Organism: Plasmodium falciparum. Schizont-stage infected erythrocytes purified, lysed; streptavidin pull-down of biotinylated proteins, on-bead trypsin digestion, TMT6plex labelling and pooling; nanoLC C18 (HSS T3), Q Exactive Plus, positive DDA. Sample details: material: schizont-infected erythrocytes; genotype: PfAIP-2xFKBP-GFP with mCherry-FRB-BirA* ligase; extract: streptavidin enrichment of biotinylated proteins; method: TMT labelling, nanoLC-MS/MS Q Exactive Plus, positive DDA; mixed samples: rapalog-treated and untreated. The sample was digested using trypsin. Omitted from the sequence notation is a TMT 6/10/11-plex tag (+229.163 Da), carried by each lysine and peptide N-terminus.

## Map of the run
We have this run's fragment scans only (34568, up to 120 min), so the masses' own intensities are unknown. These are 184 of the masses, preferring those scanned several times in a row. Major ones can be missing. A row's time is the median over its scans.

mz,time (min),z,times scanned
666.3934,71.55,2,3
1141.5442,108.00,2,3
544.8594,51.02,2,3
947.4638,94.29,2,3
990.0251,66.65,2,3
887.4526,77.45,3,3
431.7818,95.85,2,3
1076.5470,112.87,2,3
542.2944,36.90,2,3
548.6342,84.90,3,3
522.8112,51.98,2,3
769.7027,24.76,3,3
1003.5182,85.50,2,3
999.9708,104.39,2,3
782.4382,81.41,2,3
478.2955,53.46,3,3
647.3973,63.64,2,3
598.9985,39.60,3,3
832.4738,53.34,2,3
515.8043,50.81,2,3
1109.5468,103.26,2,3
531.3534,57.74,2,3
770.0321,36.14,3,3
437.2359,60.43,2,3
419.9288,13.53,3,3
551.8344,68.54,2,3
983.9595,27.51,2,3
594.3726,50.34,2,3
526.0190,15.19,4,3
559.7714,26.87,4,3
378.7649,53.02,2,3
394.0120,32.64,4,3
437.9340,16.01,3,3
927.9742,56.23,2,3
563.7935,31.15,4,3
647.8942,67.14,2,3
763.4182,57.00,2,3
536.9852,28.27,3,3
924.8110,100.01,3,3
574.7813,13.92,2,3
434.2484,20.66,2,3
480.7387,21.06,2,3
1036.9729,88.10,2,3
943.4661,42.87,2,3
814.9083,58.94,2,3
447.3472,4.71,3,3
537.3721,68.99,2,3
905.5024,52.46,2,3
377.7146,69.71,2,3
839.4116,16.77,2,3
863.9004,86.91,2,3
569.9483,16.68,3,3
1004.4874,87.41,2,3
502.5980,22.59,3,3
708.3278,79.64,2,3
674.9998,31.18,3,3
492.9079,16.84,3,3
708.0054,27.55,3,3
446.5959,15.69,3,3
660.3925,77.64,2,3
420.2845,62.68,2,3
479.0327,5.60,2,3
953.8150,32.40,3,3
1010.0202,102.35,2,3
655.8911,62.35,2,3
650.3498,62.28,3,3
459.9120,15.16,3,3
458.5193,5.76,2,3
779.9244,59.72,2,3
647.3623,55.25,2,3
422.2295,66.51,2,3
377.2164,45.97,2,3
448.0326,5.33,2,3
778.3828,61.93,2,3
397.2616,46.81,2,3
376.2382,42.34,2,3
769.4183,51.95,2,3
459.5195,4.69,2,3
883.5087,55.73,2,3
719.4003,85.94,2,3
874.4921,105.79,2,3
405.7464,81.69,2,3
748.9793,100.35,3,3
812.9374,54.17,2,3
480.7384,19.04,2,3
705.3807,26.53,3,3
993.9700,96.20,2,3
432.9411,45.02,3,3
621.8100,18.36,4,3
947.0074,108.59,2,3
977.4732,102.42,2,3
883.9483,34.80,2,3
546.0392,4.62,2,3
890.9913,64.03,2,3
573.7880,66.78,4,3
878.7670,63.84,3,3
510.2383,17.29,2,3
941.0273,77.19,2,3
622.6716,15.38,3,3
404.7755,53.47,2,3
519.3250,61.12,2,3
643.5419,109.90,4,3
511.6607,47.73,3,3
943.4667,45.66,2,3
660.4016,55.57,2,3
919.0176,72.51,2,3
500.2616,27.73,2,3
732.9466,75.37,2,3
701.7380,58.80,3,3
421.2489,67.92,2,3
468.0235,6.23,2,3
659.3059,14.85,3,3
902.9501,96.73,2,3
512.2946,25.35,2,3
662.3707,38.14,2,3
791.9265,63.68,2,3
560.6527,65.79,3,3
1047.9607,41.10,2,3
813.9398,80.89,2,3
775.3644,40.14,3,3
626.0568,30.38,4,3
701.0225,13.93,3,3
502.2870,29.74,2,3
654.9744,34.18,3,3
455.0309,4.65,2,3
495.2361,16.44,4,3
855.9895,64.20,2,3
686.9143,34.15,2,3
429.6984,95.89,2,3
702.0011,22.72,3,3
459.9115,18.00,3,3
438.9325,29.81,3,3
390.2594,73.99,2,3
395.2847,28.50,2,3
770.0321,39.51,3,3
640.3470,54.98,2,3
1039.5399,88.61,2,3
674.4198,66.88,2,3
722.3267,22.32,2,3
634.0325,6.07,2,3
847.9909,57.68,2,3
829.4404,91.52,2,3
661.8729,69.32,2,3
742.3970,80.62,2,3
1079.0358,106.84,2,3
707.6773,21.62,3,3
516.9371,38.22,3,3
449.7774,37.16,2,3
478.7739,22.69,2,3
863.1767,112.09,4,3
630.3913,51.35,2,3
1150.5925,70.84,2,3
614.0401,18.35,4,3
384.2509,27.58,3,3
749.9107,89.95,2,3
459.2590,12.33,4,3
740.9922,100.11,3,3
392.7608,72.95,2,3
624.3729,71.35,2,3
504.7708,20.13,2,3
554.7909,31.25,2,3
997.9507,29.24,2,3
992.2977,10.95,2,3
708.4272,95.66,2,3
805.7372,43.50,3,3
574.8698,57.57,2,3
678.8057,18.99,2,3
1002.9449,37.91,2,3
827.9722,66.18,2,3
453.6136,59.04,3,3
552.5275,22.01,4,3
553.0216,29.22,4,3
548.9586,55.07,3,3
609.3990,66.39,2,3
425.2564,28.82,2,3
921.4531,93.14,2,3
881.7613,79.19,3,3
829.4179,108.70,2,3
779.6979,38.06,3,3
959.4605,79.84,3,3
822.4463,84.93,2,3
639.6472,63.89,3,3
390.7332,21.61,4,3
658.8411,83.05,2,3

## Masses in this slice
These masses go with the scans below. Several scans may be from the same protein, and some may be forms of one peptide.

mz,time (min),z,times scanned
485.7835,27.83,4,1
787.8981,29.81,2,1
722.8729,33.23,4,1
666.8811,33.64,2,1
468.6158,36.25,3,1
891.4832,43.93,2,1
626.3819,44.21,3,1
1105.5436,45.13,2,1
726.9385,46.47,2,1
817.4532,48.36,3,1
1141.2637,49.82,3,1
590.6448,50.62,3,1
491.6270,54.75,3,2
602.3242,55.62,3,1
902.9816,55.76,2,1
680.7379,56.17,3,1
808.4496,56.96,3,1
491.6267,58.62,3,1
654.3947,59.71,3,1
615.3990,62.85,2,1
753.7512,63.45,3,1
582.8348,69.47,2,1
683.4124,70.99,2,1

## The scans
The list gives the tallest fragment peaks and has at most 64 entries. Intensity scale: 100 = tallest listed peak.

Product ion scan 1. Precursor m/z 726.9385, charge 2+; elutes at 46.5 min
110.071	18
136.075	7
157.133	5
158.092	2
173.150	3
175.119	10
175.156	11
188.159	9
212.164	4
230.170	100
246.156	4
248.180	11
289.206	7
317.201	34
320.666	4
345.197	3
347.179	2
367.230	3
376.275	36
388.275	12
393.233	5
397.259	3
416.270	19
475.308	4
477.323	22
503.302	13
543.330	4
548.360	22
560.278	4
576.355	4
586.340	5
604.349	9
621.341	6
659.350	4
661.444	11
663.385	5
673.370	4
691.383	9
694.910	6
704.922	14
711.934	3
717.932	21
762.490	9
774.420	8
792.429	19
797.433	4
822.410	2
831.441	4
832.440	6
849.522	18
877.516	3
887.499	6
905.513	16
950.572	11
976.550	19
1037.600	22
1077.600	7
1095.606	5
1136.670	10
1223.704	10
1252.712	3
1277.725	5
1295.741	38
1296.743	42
Peptide matches:
  SVSTSTLATK, near certain, 99%
Peak labels: intact tag at 230.170; y1 at 376.275; b1 at 317.201; y2 at 477.323; y8 at 1037.600; y3 at 548.360; precursor-H2O^2 at 717.932; b6 at 792.429; b2 at 416.270; b8 at 976.550; y6 at 849.522; b7 at 905.513; b3 at 503.302; a2 at 388.275; y7 at 950.572; y4 at 661.444; y9 at 1136.670; y5 at 762.490; b5 at 691.383; b4 at 604.349; b6-H2O at 774.420; a1 at 289.206; b9 at 1077.600; b7-H2O at 887.499; b4-H2O at 586.340; a5 at 663.385; b5-H2O at 673.370; a3 at 475.308; a4 at 576.355; a7 at 877.516

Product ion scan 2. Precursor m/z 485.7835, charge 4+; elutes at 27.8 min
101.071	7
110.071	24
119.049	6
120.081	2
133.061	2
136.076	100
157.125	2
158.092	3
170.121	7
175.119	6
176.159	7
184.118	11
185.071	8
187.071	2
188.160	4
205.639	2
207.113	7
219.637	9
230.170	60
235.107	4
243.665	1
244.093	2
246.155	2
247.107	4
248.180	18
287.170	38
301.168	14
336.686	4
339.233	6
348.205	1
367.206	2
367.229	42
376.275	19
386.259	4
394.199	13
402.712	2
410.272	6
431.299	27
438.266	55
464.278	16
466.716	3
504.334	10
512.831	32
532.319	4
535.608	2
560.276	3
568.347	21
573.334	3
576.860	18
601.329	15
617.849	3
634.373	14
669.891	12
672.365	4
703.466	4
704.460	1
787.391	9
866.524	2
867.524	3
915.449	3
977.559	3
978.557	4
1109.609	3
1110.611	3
Peptide matches:
  HAYADQYKQK via the M+1 peak, near certain, 99%
Peak labels: immonium Y at 136.076; intact tag at 230.170; b2 at 438.266; b1 at 367.229; y4^2 at 512.831; y3^2 at 431.299; immonium H at 110.071; y5-NH3^2 at 568.347; y1 at 376.275; y5^2 at 576.860; b3 at 601.329; y6^2 at 634.373; b3^2 at 301.168; b5^2 at 394.199; y7^2 at 669.891; b1^2 at 184.118; y2 at 504.334; b5 at 787.391; b2^2 at 219.637; immonium Q at 101.071; internal AY-CO at 207.113; a2 at 410.272; a1 at 339.233; b4^2 at 336.686; internal AY at 235.107; b4 at 672.365; b6 at 915.449; a3 at 573.334; internal AD at 187.071; internal DQ at 244.093

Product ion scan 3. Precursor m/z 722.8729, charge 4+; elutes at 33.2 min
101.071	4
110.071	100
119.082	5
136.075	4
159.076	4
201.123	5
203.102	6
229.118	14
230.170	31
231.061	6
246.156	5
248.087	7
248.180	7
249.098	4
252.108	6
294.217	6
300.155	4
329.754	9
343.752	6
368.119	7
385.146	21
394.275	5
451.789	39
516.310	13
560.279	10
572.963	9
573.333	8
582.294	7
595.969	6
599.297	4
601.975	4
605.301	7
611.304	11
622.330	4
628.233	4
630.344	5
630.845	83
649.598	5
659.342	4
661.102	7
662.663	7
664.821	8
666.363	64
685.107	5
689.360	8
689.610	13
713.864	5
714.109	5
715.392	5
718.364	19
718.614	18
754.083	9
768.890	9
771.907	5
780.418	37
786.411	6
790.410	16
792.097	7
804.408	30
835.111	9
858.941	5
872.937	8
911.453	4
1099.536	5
Peptide matches:
  KVTDENDAIDTQNKNEHND via the M+1 peak, near certain, 99%
Peak labels: immonium H at 110.071; b7^2 at 630.845; b8^2 at 666.363; b4^2 at 451.789; b10^2 at 780.418; intact tag at 230.170; y3 at 385.146; precursor-NH3^4 at 718.364; precursor-NH3^4 M+1 at 718.614; internal ID at 229.118; b5^2 at 516.310; b16^3 at 835.111; b14^3 at 754.083; b6^2 at 573.333; y9^2 at 664.821; b15^3 at 792.097; y3-NH3 at 368.119; y2 at 248.087; internal HN at 252.108; b1^2 at 294.217; b2^2 at 343.752; y2-NH3 at 231.061; b10-NH3^2 at 771.907; b3^2 at 394.275; internal VT at 201.123; internal NKNE at 715.392; y7 at 1099.536; b7-NH3^2 at 622.330; internal DAI at 300.155; immonium Q at 101.071; y5 at 628.233

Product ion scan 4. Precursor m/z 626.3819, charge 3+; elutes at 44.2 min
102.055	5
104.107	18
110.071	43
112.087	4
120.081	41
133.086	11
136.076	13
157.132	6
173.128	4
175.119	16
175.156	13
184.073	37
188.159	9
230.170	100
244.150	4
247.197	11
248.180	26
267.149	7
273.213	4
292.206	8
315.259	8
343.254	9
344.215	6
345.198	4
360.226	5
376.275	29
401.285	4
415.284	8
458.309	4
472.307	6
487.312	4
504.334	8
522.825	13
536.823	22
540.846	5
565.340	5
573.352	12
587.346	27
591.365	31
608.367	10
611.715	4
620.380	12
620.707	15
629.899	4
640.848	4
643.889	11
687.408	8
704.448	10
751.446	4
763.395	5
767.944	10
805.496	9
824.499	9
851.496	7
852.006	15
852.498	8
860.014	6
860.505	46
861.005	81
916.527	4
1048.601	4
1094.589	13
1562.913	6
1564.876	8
Peptide matches:
  IKENETLSQK, near certain, 99%
Peak labels: intact tag at 230.170; y3 at 591.365; y1 at 376.275; b6^2 at 587.346; b5^2 at 536.823; precursor-NH3^3 at 620.707; precursor-H2O^3 at 620.380; y3-H2O at 573.352; b7^2 at 643.889; y4 at 704.448; y9^2 at 767.944; b1 at 343.254; y5 at 805.496; b3^2 at 415.284; y2 at 504.334; b8^2 at 687.408; a1 at 315.259; b4^2 at 472.307; y4-NH3^2 at 344.215; immonium E at 102.055; y2-NH3 at 487.312; y6-H2O at 916.527

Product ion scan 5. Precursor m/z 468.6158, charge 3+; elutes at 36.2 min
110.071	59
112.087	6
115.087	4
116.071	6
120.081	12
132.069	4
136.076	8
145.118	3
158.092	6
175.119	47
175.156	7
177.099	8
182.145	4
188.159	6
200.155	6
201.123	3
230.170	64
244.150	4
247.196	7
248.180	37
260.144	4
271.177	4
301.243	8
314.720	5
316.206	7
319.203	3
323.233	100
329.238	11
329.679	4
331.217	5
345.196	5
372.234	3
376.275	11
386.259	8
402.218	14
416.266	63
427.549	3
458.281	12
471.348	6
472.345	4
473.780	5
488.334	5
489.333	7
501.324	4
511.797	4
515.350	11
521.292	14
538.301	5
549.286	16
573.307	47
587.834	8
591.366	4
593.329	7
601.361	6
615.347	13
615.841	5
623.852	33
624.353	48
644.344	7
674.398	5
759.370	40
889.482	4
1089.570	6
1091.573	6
Peptide matches:
  VEDADLKR, near certain, 99%
Peak labels: y3^2 at 323.233; intact tag at 230.170; y5^2 at 416.266; y1 at 175.119; b3 at 573.307; b5 at 759.370; b2 at 458.281; b1 at 329.238; y2-NH3 at 515.350; a1 at 301.243; b4 at 644.344; y1-NH3 at 158.092; immonium R-NH3 at 112.087; internal LK at 471.348; y6^2 at 473.780; y3-NH3^2 at 314.720; y7^2 at 538.301; y4-NH3^2 at 372.234

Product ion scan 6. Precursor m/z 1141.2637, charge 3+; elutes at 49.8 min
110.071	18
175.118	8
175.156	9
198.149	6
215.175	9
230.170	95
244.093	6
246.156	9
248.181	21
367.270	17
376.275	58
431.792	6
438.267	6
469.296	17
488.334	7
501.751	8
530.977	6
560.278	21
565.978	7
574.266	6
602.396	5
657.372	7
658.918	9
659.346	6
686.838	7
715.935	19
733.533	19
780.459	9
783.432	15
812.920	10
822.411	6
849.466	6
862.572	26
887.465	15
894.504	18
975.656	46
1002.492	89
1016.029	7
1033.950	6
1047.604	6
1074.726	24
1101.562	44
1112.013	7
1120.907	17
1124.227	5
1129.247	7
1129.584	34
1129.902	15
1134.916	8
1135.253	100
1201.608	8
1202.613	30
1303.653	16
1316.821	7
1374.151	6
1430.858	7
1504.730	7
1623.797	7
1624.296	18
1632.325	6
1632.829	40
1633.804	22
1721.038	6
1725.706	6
Peptide matches:
  EYHNFSLSTIDSTYSNQNN(+0.98)LEKK via the M+1 peak, toss-up, 55%
  EYHNFSLSTIDSTYSNQNNLEKK via the M+2 peak, long shot, 15%
Peak labels (top candidate): precursor-NH3^3 at 1135.253; intact tag at 230.170; y1 at 376.275; y4 at 975.656; y3 at 862.572; y2 at 733.533; immonium H at 110.071; y2^2 at 367.270; precursor-H2O^3 at 1134.916; b12 at 1623.797; y4^2 at 488.334; y3^2 at 431.792

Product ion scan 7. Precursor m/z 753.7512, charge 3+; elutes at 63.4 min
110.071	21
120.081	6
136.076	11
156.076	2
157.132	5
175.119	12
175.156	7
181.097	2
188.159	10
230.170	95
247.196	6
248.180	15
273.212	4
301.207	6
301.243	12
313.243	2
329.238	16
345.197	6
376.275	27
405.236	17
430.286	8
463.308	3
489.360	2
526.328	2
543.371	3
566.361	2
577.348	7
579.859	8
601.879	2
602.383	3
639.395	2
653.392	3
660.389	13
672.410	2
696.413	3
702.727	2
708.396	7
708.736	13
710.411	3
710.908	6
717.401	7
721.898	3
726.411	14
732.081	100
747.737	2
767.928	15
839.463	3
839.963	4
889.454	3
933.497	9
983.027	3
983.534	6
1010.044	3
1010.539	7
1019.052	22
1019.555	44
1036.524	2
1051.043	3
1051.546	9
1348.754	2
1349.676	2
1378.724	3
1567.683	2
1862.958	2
Peptide matches:
  VTIEKEFNDM(+15.99)NSK via the M+1 peak, near certain, 99%
Peak labels: precursor-CH4SO^3 at 732.081; intact tag at 230.170; y1 at 376.275; b1 at 329.238; b9^2 at 767.928; y4-CH4SO at 660.389; a1 at 301.243; b2 at 430.286; b6^2 at 579.859; y3 at 577.348; immonium F at 120.081; b8^2 M+1 at 710.908; b11-H2O^2 at 889.454; y2 at 463.308; b3 at 543.371; b7^2 at 653.392; b8^2 at 710.411; precursor-NH3^3 at 747.737; y7-CH4SO at 1036.524; b4 at 672.410

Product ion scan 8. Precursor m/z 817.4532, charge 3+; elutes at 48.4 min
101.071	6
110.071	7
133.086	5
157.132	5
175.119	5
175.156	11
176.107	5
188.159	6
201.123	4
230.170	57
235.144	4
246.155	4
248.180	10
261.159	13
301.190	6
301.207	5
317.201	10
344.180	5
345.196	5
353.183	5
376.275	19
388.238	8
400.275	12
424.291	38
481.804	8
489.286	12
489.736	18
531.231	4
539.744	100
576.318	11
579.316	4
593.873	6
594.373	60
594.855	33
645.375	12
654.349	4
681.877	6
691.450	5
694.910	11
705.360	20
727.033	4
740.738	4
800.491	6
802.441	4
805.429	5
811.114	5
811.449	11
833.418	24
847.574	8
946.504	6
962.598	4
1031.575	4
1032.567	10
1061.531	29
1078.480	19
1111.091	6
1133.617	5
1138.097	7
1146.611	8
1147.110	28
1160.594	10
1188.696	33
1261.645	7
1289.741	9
Peptide matches:
  SATSEQLDVTPEDNKK via the M+1 peak, near certain, 99%
Peak labels: intact tag at 230.170; y3^2 at 424.291; y6^2 at 594.855; y6 at 1188.696; b8 at 1061.531; b6 at 833.418; b5 at 705.360; y1 at 376.275; y7^2 at 645.375; b3 at 489.286; y8^2 at 694.910; b4 at 576.318; precursor-H2O^3 M+1 at 811.449; b1 at 317.201; b9 at 1160.594; y7 at 1289.741; y3 at 847.574; y4^2 at 481.804; b2 at 388.238; b10 at 1261.645; immonium Q at 101.071; b7 at 946.504; precursor-H2O^3 at 811.114; a6 at 805.429; y4 at 962.598; internal VT at 201.123

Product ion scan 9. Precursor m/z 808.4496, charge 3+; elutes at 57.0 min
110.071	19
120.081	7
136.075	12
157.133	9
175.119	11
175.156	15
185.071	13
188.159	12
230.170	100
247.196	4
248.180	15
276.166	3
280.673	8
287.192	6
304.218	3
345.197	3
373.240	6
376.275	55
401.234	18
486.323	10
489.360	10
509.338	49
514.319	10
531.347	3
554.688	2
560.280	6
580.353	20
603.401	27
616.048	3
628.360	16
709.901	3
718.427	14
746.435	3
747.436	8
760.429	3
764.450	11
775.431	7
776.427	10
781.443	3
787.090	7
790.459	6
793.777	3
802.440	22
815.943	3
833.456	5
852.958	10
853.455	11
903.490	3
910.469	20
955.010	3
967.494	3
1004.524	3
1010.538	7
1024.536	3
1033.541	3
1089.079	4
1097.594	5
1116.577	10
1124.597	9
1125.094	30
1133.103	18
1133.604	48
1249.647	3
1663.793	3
Peptide matches:
  GNINFQTNNKDDNIK via the M+1 peak, near certain, 99%
Peak labels: intact tag at 230.170; y1 at 376.275; y3 at 603.401; precursor-NH3^3 at 802.440; b12^2 at 910.469; b2 at 401.234; b4 at 628.360; y4 at 718.427; b11^2 M+1 at 853.455; b3 at 514.319; y2 at 489.360; b11^2 at 852.958; a3 at 486.323; a5 at 747.436; immonium F at 120.081; b5 at 775.431; a2 at 373.240; b1 at 287.192; y5 at 833.456; b6 at 903.490; y8^2 at 709.901; b7 at 1004.524; y9^2 at 760.429; y12^2 at 955.010; b13^2 at 967.494; y10-NH3^2 at 815.943

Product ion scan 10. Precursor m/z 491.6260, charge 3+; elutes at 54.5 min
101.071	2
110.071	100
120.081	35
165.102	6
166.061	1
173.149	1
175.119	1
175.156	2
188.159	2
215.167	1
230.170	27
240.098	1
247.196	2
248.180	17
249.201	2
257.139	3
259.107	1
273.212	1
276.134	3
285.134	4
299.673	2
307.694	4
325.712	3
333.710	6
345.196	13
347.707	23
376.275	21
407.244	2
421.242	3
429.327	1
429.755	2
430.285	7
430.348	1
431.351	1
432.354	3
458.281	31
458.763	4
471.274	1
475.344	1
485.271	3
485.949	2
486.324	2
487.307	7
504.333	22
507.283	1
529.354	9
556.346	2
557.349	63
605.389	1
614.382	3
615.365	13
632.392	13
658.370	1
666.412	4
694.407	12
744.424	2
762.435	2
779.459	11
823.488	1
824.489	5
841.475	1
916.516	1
Peptide matches:
  N(+0.98)LVHFQQK, near certain, 99%
Peak labels: immonium H at 110.071; b3 at 557.349; immonium F at 120.081; b2 at 458.281; intact tag at 230.170; b4^2 at 347.707; y2 at 504.333; y1 at 376.275; y3-NH3 at 615.365; y3 at 632.392; b1 at 345.196; b4 at 694.407; y4 at 779.459; a3 at 529.354; y2-NH3 at 487.307; a2 at 430.285; a4 at 666.412; y5^2 at 458.763; internal HF at 285.134; internal FQ at 276.134; b5^2 at 421.242; internal HF-CO at 257.139; b6^2 at 485.271; y3-H2O at 614.382; precursor-NH3^3 at 485.949; immonium Q at 101.071; y4-NH3 at 762.435; y2-H2O at 486.324; b5 at 841.475; y5 at 916.516

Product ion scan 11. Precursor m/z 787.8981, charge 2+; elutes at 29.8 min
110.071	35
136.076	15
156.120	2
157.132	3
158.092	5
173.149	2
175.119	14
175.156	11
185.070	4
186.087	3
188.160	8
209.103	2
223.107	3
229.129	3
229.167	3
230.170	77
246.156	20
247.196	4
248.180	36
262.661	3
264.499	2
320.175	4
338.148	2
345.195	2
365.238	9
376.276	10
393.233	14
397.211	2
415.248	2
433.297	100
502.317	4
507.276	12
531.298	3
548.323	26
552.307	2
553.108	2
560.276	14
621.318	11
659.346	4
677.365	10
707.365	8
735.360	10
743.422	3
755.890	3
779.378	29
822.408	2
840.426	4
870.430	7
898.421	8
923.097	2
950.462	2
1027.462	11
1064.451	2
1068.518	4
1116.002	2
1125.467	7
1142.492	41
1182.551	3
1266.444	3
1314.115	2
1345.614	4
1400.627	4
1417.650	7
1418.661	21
Peptide matches:
  YNNNYEN(+0.98)GK, near certain, 99%
Peak labels: y2 at 433.297; intact tag at 230.170; b7 at 1142.492; precursor-NH3^2 at 779.378; y3 at 548.323; immonium Y at 136.076; b1 at 393.233; b2 at 507.276; b6 at 1027.462; b3 at 621.318; y1 at 376.276; y4 at 677.365; b4 at 735.360; a1 at 365.238; b5 at 898.421; a4 at 707.365; a5 at 870.430; b7-NH3 at 1125.467; y5 at 840.426; y4-H2O at 659.346; y7 at 1068.518; y8 at 1182.551; y3-NH3 at 531.298; y5-H2O at 822.408

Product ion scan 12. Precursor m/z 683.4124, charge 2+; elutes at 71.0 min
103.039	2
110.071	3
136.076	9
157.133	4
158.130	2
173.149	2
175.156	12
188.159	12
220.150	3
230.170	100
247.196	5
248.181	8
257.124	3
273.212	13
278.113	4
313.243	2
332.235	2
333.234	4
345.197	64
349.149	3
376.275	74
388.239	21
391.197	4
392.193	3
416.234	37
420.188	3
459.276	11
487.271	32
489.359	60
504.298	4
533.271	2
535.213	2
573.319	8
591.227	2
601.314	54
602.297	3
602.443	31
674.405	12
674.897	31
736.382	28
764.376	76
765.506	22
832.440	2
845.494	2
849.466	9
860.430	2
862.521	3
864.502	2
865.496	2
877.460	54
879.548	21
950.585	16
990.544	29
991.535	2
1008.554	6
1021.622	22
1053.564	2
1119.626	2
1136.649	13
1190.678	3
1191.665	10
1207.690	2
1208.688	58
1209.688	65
Peptide matches:
  DAANYILK, near certain, 99%
Peak labels: intact tag at 230.170; b5 at 764.376; y1 at 376.275; b1 at 345.197; y2 at 489.359; b4 at 601.314; b6 at 877.460; b2 at 416.234; b3 at 487.271; precursor-NH3^2 at 674.897; y3 at 602.443; b7 at 990.544; a5 at 736.382; y4 at 765.506; y7 at 1021.622; a2 at 388.239; y5 at 879.548; y6 at 950.585; precursor-H2O^2 at 674.405; a3 at 459.276; immonium Y at 136.076; a6 at 849.466; a4 at 573.319; internal NY at 278.113; internal NYI at 391.197; internal AANY at 420.188; y5-NH3 at 862.521; internal ANY at 349.149; internal AAN at 257.124; b6-NH3 at 860.430

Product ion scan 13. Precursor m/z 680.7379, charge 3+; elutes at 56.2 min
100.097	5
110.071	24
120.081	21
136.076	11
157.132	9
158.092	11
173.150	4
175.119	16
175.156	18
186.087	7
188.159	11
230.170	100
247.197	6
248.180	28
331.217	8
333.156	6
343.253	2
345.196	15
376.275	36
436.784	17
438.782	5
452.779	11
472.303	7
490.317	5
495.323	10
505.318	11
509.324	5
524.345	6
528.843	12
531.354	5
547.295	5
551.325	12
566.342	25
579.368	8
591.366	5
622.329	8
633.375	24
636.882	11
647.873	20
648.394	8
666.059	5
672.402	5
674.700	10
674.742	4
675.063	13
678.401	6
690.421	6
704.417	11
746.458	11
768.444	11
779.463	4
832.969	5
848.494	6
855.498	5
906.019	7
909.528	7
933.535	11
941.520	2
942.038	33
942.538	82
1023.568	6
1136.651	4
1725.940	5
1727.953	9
Peptide matches:
  TSEKINYIQEK, near certain, 99%
Peak labels: intact tag at 230.170; y1 at 376.275; b6^2 at 566.342; y3 at 633.375; b7^2 at 647.873; precursor-NH3^3 at 675.063; b8^2 at 704.417; y4 at 746.458; immonium Y at 136.076; b9^2 at 768.444; y2 at 505.318; b4^2 at 452.779; b1 at 331.217; y5 at 909.528; y6 at 1023.568; b10^2 at 832.969; b5^2 at 509.324; b3 at 547.295; y10^2 at 855.498; y7 at 1136.651; precursor-H2O^3 at 674.742

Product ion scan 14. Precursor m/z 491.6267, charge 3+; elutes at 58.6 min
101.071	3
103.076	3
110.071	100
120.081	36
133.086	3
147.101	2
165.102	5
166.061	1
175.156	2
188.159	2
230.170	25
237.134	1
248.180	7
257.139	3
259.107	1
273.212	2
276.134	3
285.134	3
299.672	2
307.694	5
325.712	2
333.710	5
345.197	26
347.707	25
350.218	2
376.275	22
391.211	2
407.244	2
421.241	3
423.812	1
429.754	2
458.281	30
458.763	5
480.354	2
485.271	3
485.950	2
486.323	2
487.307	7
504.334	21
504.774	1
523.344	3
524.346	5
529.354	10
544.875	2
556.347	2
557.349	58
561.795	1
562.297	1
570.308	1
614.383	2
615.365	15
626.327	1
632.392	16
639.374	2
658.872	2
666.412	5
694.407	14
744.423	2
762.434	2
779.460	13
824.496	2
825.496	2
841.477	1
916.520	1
Same precursor as scan 10, but 4 min later. Recurring here: scan 10's b5^2, b6^2, y1, y2, y3, y4, y5 and y5^2.
Peptide matches:
  N(+0.98)LVHFQQK, near certain, 99%
Peak labels: immonium H at 110.071; b3 at 557.349; immonium F at 120.081; b2 at 458.281; b1 at 345.197; intact tag at 230.170; b4^2 at 347.707; y1 at 376.275; y2 at 504.334; y3 at 632.392; y3-NH3 at 615.365; b4 at 694.407; y4 at 779.460; a3 at 529.354; y2-NH3 at 487.307; a4 at 666.412; y5^2 at 458.763; internal HF at 285.134; internal FQ at 276.134; internal HF-CO at 257.139; b6^2 at 485.271; immonium Q at 101.071; b5^2 at 421.241; y3-H2O at 614.383; y2-H2O at 486.323; internal LVH at 350.218; y4-NH3 at 762.434; precursor-NH3^3 at 485.950; b5 at 841.477; y5 at 916.520; internal VH at 237.134

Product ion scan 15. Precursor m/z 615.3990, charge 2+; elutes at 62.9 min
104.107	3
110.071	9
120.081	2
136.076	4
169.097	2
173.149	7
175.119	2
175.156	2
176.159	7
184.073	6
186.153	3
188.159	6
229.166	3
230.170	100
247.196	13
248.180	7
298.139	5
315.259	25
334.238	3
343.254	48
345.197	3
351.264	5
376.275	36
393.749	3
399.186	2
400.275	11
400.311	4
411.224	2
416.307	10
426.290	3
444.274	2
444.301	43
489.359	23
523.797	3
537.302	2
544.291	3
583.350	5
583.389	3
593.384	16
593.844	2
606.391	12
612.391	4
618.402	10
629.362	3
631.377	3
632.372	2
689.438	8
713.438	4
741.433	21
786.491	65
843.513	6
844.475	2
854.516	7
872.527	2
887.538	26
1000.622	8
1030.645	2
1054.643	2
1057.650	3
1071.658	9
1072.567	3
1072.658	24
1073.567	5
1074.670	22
Peptide matches:
  LTPAEIK, near certain, 98%
Peak labels: intact tag at 230.170; y5 at 786.491; b1 at 343.254; b2 at 444.301; y1 at 376.275; y6 at 887.538; a1 at 315.259; y2 at 489.359; b5 at 741.433; precursor-H2O^2 at 606.391; a2 at 416.307; y3 at 618.402; y4 at 689.438; b6 at 854.516; internal PAE at 298.139; a5 at 713.438; b4 at 612.391; y5^2 at 393.749; b2-H2O at 426.290; internal PA at 169.097; internal TPAE at 399.186; y6^2 at 444.274; internal PAEI at 411.224

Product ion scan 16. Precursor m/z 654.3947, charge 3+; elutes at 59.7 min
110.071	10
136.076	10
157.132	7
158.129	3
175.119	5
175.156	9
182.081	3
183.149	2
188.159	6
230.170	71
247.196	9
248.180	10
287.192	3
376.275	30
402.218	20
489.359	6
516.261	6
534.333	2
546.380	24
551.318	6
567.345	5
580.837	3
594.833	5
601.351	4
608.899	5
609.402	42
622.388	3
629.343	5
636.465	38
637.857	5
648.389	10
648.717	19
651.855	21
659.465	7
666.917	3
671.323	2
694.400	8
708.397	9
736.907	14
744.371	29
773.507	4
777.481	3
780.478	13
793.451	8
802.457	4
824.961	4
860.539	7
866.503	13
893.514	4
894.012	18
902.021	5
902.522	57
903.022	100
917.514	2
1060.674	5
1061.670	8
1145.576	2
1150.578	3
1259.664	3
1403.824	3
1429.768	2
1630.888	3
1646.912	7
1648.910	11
Peptide matches:
  GDNLDKSNIGIK, near certain, 99%
Peak labels: intact tag at 230.170; y7^2 at 609.402; y1 at 376.275; b5 at 744.371; y3 at 546.380; b8^2 at 651.855; b2 at 402.218; precursor-NH3^3 at 648.717; b10^2 at 736.907; y10^2 at 780.478; precursor-H2O^3 at 648.389; b9^2 at 708.397; b11^2 at 793.451; y4 at 659.465; y6 at 860.539; y2 at 489.359; b6^2 at 551.318; b3 at 516.261; b7^2 at 594.833; b4 at 629.343; y5 at 773.507; a4 at 601.351; y8^2 at 666.917; b1 at 287.192

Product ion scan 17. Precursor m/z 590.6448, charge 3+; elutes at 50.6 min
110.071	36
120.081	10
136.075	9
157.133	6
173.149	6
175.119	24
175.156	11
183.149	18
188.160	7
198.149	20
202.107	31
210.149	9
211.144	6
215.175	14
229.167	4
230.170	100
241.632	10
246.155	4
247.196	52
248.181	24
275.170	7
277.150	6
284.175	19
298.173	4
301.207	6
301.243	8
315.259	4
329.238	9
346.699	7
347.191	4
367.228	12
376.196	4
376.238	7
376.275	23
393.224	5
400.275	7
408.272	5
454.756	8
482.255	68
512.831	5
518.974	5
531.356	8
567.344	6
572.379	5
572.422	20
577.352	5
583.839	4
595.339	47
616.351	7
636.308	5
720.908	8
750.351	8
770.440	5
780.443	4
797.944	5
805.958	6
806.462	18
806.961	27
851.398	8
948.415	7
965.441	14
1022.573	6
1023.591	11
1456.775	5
Peptide matches:
  HDIPLNTNNEFAR, near certain, 99%
Peak labels: intact tag at 230.170; b2 at 482.255; b3 at 595.339; immonium H at 110.071; y1 at 175.119; y8 at 965.441; b1 at 367.228; b2^2 at 241.632; immonium F at 120.081; y7 at 851.398; y6 at 750.351; b4^2 at 346.699; y8-NH3 at 948.415; a3 at 567.344; y3 at 393.224; y5 at 636.308; y2 at 246.155; b3^2 at 298.173; y3-NH3 at 376.196

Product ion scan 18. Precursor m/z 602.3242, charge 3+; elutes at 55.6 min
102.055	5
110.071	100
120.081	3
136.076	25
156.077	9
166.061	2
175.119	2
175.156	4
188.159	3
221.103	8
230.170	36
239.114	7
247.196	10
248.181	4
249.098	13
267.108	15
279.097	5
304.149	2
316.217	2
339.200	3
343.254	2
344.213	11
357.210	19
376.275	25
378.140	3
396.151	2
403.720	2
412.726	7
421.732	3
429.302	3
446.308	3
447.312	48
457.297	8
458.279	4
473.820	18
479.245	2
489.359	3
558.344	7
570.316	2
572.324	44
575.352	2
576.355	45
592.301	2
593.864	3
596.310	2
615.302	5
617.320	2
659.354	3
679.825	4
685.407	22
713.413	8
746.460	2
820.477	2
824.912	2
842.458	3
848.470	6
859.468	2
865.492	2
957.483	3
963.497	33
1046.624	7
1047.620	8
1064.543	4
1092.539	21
Peptide matches:
  NLDLYDEHEAK, near certain, 99%
Peak labels: immonium H at 110.071; y2 at 447.312; y3 at 576.355; b3 at 572.324; intact tag at 230.170; b6 at 963.497; immonium Y at 136.076; y1 at 376.275; b4 at 685.407; b7 at 1092.539; y4^2 at 357.210; internal EH at 267.108; internal EH-H2O at 249.098; b1 at 344.213; y4 at 713.413; b2 at 457.297; y5-H2O^2 at 412.726; internal EH-CO at 239.114; y3-H2O at 558.344; b5 at 848.470; b8^2 at 615.302; immonium E at 102.055; internal YD at 279.097; a7 at 1064.543; b9^2 at 679.825; a2 at 429.302; y5 at 842.458; y6 at 957.483; internal EHE-H2O at 378.140; y5^2 at 421.732; internal EHE at 396.151; y6^2 at 479.245; precursor-H2O^3 at 596.310; y8^2 at 617.320; a5 at 820.477; a1 at 316.217

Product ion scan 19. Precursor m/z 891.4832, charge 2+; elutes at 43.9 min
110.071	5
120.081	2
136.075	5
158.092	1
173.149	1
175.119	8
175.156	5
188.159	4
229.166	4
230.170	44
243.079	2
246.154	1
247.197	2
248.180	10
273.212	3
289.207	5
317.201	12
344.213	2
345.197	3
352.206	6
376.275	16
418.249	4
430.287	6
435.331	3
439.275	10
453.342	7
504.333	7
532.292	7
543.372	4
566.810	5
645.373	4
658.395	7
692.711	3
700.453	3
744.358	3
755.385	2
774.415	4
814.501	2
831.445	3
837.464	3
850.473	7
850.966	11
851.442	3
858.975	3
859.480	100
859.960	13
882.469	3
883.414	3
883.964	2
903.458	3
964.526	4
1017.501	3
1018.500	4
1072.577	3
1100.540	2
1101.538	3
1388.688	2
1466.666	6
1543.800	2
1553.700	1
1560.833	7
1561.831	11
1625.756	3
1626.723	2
Peptide matches:
  STNIEENM(+15.99)IQK via the M+1 peak, near certain, 99%
Peak labels: precursor-CH4SO^2 M+1 at 859.480; intact tag at 230.170; y1 at 376.275; b1 at 317.201; b3 at 532.292; y2 at 504.333; a1 at 289.207; b7 M+1 at 1018.500; b5 at 774.415; b2 at 418.249; b4 at 645.373; b6 at 903.458; precursor-CH4SO^2 at 858.975; precursor-NH3^2 at 882.469; y4-CH4SO at 700.453; b7 at 1017.501; y7-CH4SO at 1072.577; b8-CH4SO M+1 at 1101.538; b8-CH4SO at 1100.540; y5-CH4SO at 814.501

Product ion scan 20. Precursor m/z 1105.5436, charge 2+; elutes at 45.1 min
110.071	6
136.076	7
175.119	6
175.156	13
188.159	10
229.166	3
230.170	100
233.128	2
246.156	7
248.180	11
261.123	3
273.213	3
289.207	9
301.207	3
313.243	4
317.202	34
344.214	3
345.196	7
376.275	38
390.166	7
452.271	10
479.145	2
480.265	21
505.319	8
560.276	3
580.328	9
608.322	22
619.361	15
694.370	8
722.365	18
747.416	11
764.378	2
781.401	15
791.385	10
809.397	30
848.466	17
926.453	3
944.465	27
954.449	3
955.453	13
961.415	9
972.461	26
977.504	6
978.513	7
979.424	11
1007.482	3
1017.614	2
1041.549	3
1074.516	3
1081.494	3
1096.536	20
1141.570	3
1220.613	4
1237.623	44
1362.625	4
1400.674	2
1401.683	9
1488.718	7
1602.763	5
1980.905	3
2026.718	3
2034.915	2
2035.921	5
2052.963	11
Peptide matches:
  SYQNSYPYETQNEK via the M+1 peak, near certain, 99%
Peak labels: intact tag at 230.170; y8 at 1237.623; y1 at 376.275; b1 at 317.202; b5 at 809.397; a6 at 944.465; b6 at 972.461; b3 at 608.322; b2 at 480.265; precursor-NH3^2 at 1096.536; b4 at 722.365; y5 at 848.466; a5 at 781.401; y3 at 619.361; b6-H2O M+1 at 955.453; y4 at 747.416; a2 at 452.271; b5-H2O at 791.385; a1 at 289.207; a3 at 580.328; y9 M+1 at 1401.683; y2 at 505.319; a4 at 694.370; internal PYE at 390.166; immonium Y at 136.076; y6 M+1 at 978.513; y6 at 977.504; internal YP at 261.123; b6-H2O at 954.449; internal YP-CO at 233.128; y9 at 1400.674

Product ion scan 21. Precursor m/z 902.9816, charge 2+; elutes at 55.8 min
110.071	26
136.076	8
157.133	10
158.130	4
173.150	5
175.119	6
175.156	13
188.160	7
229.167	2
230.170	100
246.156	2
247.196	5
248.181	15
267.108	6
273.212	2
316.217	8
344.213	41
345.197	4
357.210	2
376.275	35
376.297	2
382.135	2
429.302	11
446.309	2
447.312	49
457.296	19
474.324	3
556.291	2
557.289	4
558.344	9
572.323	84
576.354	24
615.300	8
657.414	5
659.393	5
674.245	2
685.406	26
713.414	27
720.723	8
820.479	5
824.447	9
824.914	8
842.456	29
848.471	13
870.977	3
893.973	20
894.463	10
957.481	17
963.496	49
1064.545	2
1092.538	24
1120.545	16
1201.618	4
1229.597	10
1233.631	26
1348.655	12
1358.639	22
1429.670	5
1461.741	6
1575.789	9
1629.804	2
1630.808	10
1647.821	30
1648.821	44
Same neutral mass as scan 18, at another charge and at about the same time. Shared peaks include that scan's b7, b8^2, y1, y2, y3, y4, y5 and y6.
Peptide matches:
  NLDLYDEHEAK, near certain, 99%
Peak labels: intact tag at 230.170; b3 at 572.323; b6 at 963.496; y2 at 447.312; b1 at 344.213; y1 at 376.275; y5 at 842.456; y4 at 713.414; y8 at 1233.631; immonium H at 110.071; b4 at 685.406; y3 at 576.354; b7 at 1092.538; b9 at 1358.639; precursor-H2O^2 at 893.973; b2 at 457.296; y6 at 957.481; y7 at 1120.545; b5 at 848.471; y9 at 1348.655; a2 at 429.302; precursor-NH3^2 at 894.463; b8 at 1229.597; y3-H2O at 558.344; y5-H2O at 824.447; a1 at 316.217; immonium Y at 136.076; b8^2 at 615.300; y10 at 1461.741; internal EH at 267.108; a4 at 657.414; a5 at 820.479; b10 at 1429.670; a7 at 1064.545; internal DEH at 382.135

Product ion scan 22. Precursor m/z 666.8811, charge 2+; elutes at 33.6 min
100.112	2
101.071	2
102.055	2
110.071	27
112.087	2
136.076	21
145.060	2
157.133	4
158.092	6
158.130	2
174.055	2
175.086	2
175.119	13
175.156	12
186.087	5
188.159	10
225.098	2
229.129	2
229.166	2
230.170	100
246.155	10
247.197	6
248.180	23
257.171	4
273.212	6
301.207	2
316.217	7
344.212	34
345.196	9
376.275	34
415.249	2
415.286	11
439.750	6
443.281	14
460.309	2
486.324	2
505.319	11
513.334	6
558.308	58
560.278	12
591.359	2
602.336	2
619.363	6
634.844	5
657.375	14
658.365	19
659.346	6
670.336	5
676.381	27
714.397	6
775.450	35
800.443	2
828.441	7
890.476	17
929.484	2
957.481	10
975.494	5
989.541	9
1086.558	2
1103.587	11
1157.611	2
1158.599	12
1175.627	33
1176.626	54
Peptide matches:
  NVDVGNEK, very likely, 95%
Peak labels: intact tag at 230.170; b3 at 558.308; y5 at 775.450; b1 at 344.212; y1 at 376.275; y4 at 676.381; precursor-NH3^2 at 658.365; y6 at 890.476; b2 at 443.281; b4 at 657.375; y2 at 505.319; a2 at 415.286; b7 at 957.481; y7 at 989.541; b6 at 828.441; a1 at 316.217; y3 at 619.363; b5 at 714.397; a7 at 929.484; y3-NH3 at 602.336; a6 at 800.443; immonium E at 102.055

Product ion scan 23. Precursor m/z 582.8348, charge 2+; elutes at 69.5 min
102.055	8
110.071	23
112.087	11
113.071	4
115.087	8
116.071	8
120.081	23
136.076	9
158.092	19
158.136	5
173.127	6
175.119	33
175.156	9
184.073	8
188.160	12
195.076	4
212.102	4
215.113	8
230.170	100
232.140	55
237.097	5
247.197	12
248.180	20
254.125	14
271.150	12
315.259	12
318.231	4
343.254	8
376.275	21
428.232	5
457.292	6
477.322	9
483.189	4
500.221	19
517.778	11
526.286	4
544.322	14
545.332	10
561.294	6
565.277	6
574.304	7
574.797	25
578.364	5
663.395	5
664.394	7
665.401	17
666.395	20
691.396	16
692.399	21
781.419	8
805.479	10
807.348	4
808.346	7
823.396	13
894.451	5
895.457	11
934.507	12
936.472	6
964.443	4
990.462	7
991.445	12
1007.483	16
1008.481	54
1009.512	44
Peptide matches:
  INSFIEGR, near certain, 98%
Peak labels: intact tag at 230.170; y2 at 232.140; y1 at 175.119; immonium F at 120.081; y1-NH3 at 158.092; b4 at 691.396; b3 at 544.322; a1 at 315.259; immonium R-NH3 at 112.087; b1 at 343.254; y2-NH3 at 215.113; immonium E at 102.055; b2 at 457.292

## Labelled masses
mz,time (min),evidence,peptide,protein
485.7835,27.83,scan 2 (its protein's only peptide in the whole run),HAYADQYKQK via the M+1 peak,Isocitrate dehydrogenase [NADP] (Q8I6T2) (rests on one peptide)
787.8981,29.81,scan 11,YNNNYEN(+0.98)GK,Uncharacterized protein (Q8I2U9)
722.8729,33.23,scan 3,KVTDENDAIDTQNKNEHND via the M+1 peak,Uncharacterized protein (A0A143ZXE1)
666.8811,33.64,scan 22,NVDVGNEK,Uncharacterized protein (A0A143ZXE1)
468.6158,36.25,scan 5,VEDADLKR,MAL3P3.6
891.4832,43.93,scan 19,STNIEENM(+15.99)IQK via the M+1 peak,Uncharacterized protein (Q8I2U9)
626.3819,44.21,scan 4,IKENETLSQK,PFD0685c
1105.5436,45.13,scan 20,SYQNSYPYETQNEK via the M+1 peak,Uncharacterized protein (A0A143ZXE1)
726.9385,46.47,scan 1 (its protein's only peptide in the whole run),SVSTSTLATK,"26S proteasome regulatory subunit RPN8, putative (Q8I323) (rests on one peptide)"
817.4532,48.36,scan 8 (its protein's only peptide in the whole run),SATSEQLDVTPEDNKK via the M+1 peak,"SPRY domain-containing protein, putative (Q8IJQ2) (rests on one peptide)"
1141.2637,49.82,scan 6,EYHNFSLSTIDSTYSNQNN(+0.98)LEKK via the M+1 peak (uncertain),"Uncharacterized protein (A0A143ZXE1), if the peptide is right"
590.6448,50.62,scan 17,HDIPLNTNNEFAR,Uncharacterized protein (A0A143ZXE1)
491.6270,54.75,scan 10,N(+0.98)LVHFQQK,"60S ribosomal protein L24, putative (Q8IEM3)"
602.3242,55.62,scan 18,NLDLYDEHEAK,Plasmodium RESA N-terminal domain-containing protein (Q8I207)
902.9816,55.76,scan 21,NLDLYDEHEAK,Plasmodium RESA N-terminal domain-containing protein (Q8I207)
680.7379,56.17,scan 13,TSEKINYIQEK,PFD0685c
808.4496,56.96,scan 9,GNINFQTNNKDDNIK via the M+1 peak,Kinase (Q8IEF3)
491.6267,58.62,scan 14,N(+0.98)LVHFQQK,"60S ribosomal protein L24, putative (Q8IEM3)"
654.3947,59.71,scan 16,GDNLDKSNIGIK,MAL3P3.6
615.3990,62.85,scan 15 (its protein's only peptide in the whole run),LTPAEIK,Early transcribed membrane protein 11.1 (Q9NFH1) (rests on one peptide)
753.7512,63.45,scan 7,VTIEKEFNDM(+15.99)NSK via the M+1 peak,PFD0685c
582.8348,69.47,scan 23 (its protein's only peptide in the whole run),INSFIEGR,Uncharacterized protein (Q8IE76) (rests on one peptide)
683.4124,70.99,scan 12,DAANYILK,Plasmodium RESA N-terminal domain-containing protein (Q8I207)

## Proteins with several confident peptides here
- Scans 3, 17, 20 and 22: 4 peptides of Uncharacterized protein (PF3D7_0529400.1, A0A143ZXE1). These scans cover residues 58-65, 375-387, 907-920 and 1564-1582 of its 1582 residues. Scan 6 may belong here too.
- Scans 4, 7 and 13: 3 peptides of Structural maintenance of chromosomes protein 3 homolog (PFD0685c, Q8I1U7). These scans cover residues 182-194, 422-431 and 736-746 of its 1193 residues.
- Scans 5 and 16: 2 peptides of T-complex protein 1 subunit eta (MAL3P3.6, O77323). These scans cover residues 189-200 and 316-323 of its 539 residues.
- Scans 11 and 19: 2 peptides of Uncharacterized protein (PF3D7_0920400, Q8I2U9). These scans cover residues 351-361 and 1245-1253 of its 1852 residues.
- Scans 12, 18 and 21: 2 peptides of Plasmodium RESA N-terminal domain-containing protein (PF3D7_0401800, Q8I207). These scans cover residues 348-366 of its 560 residues.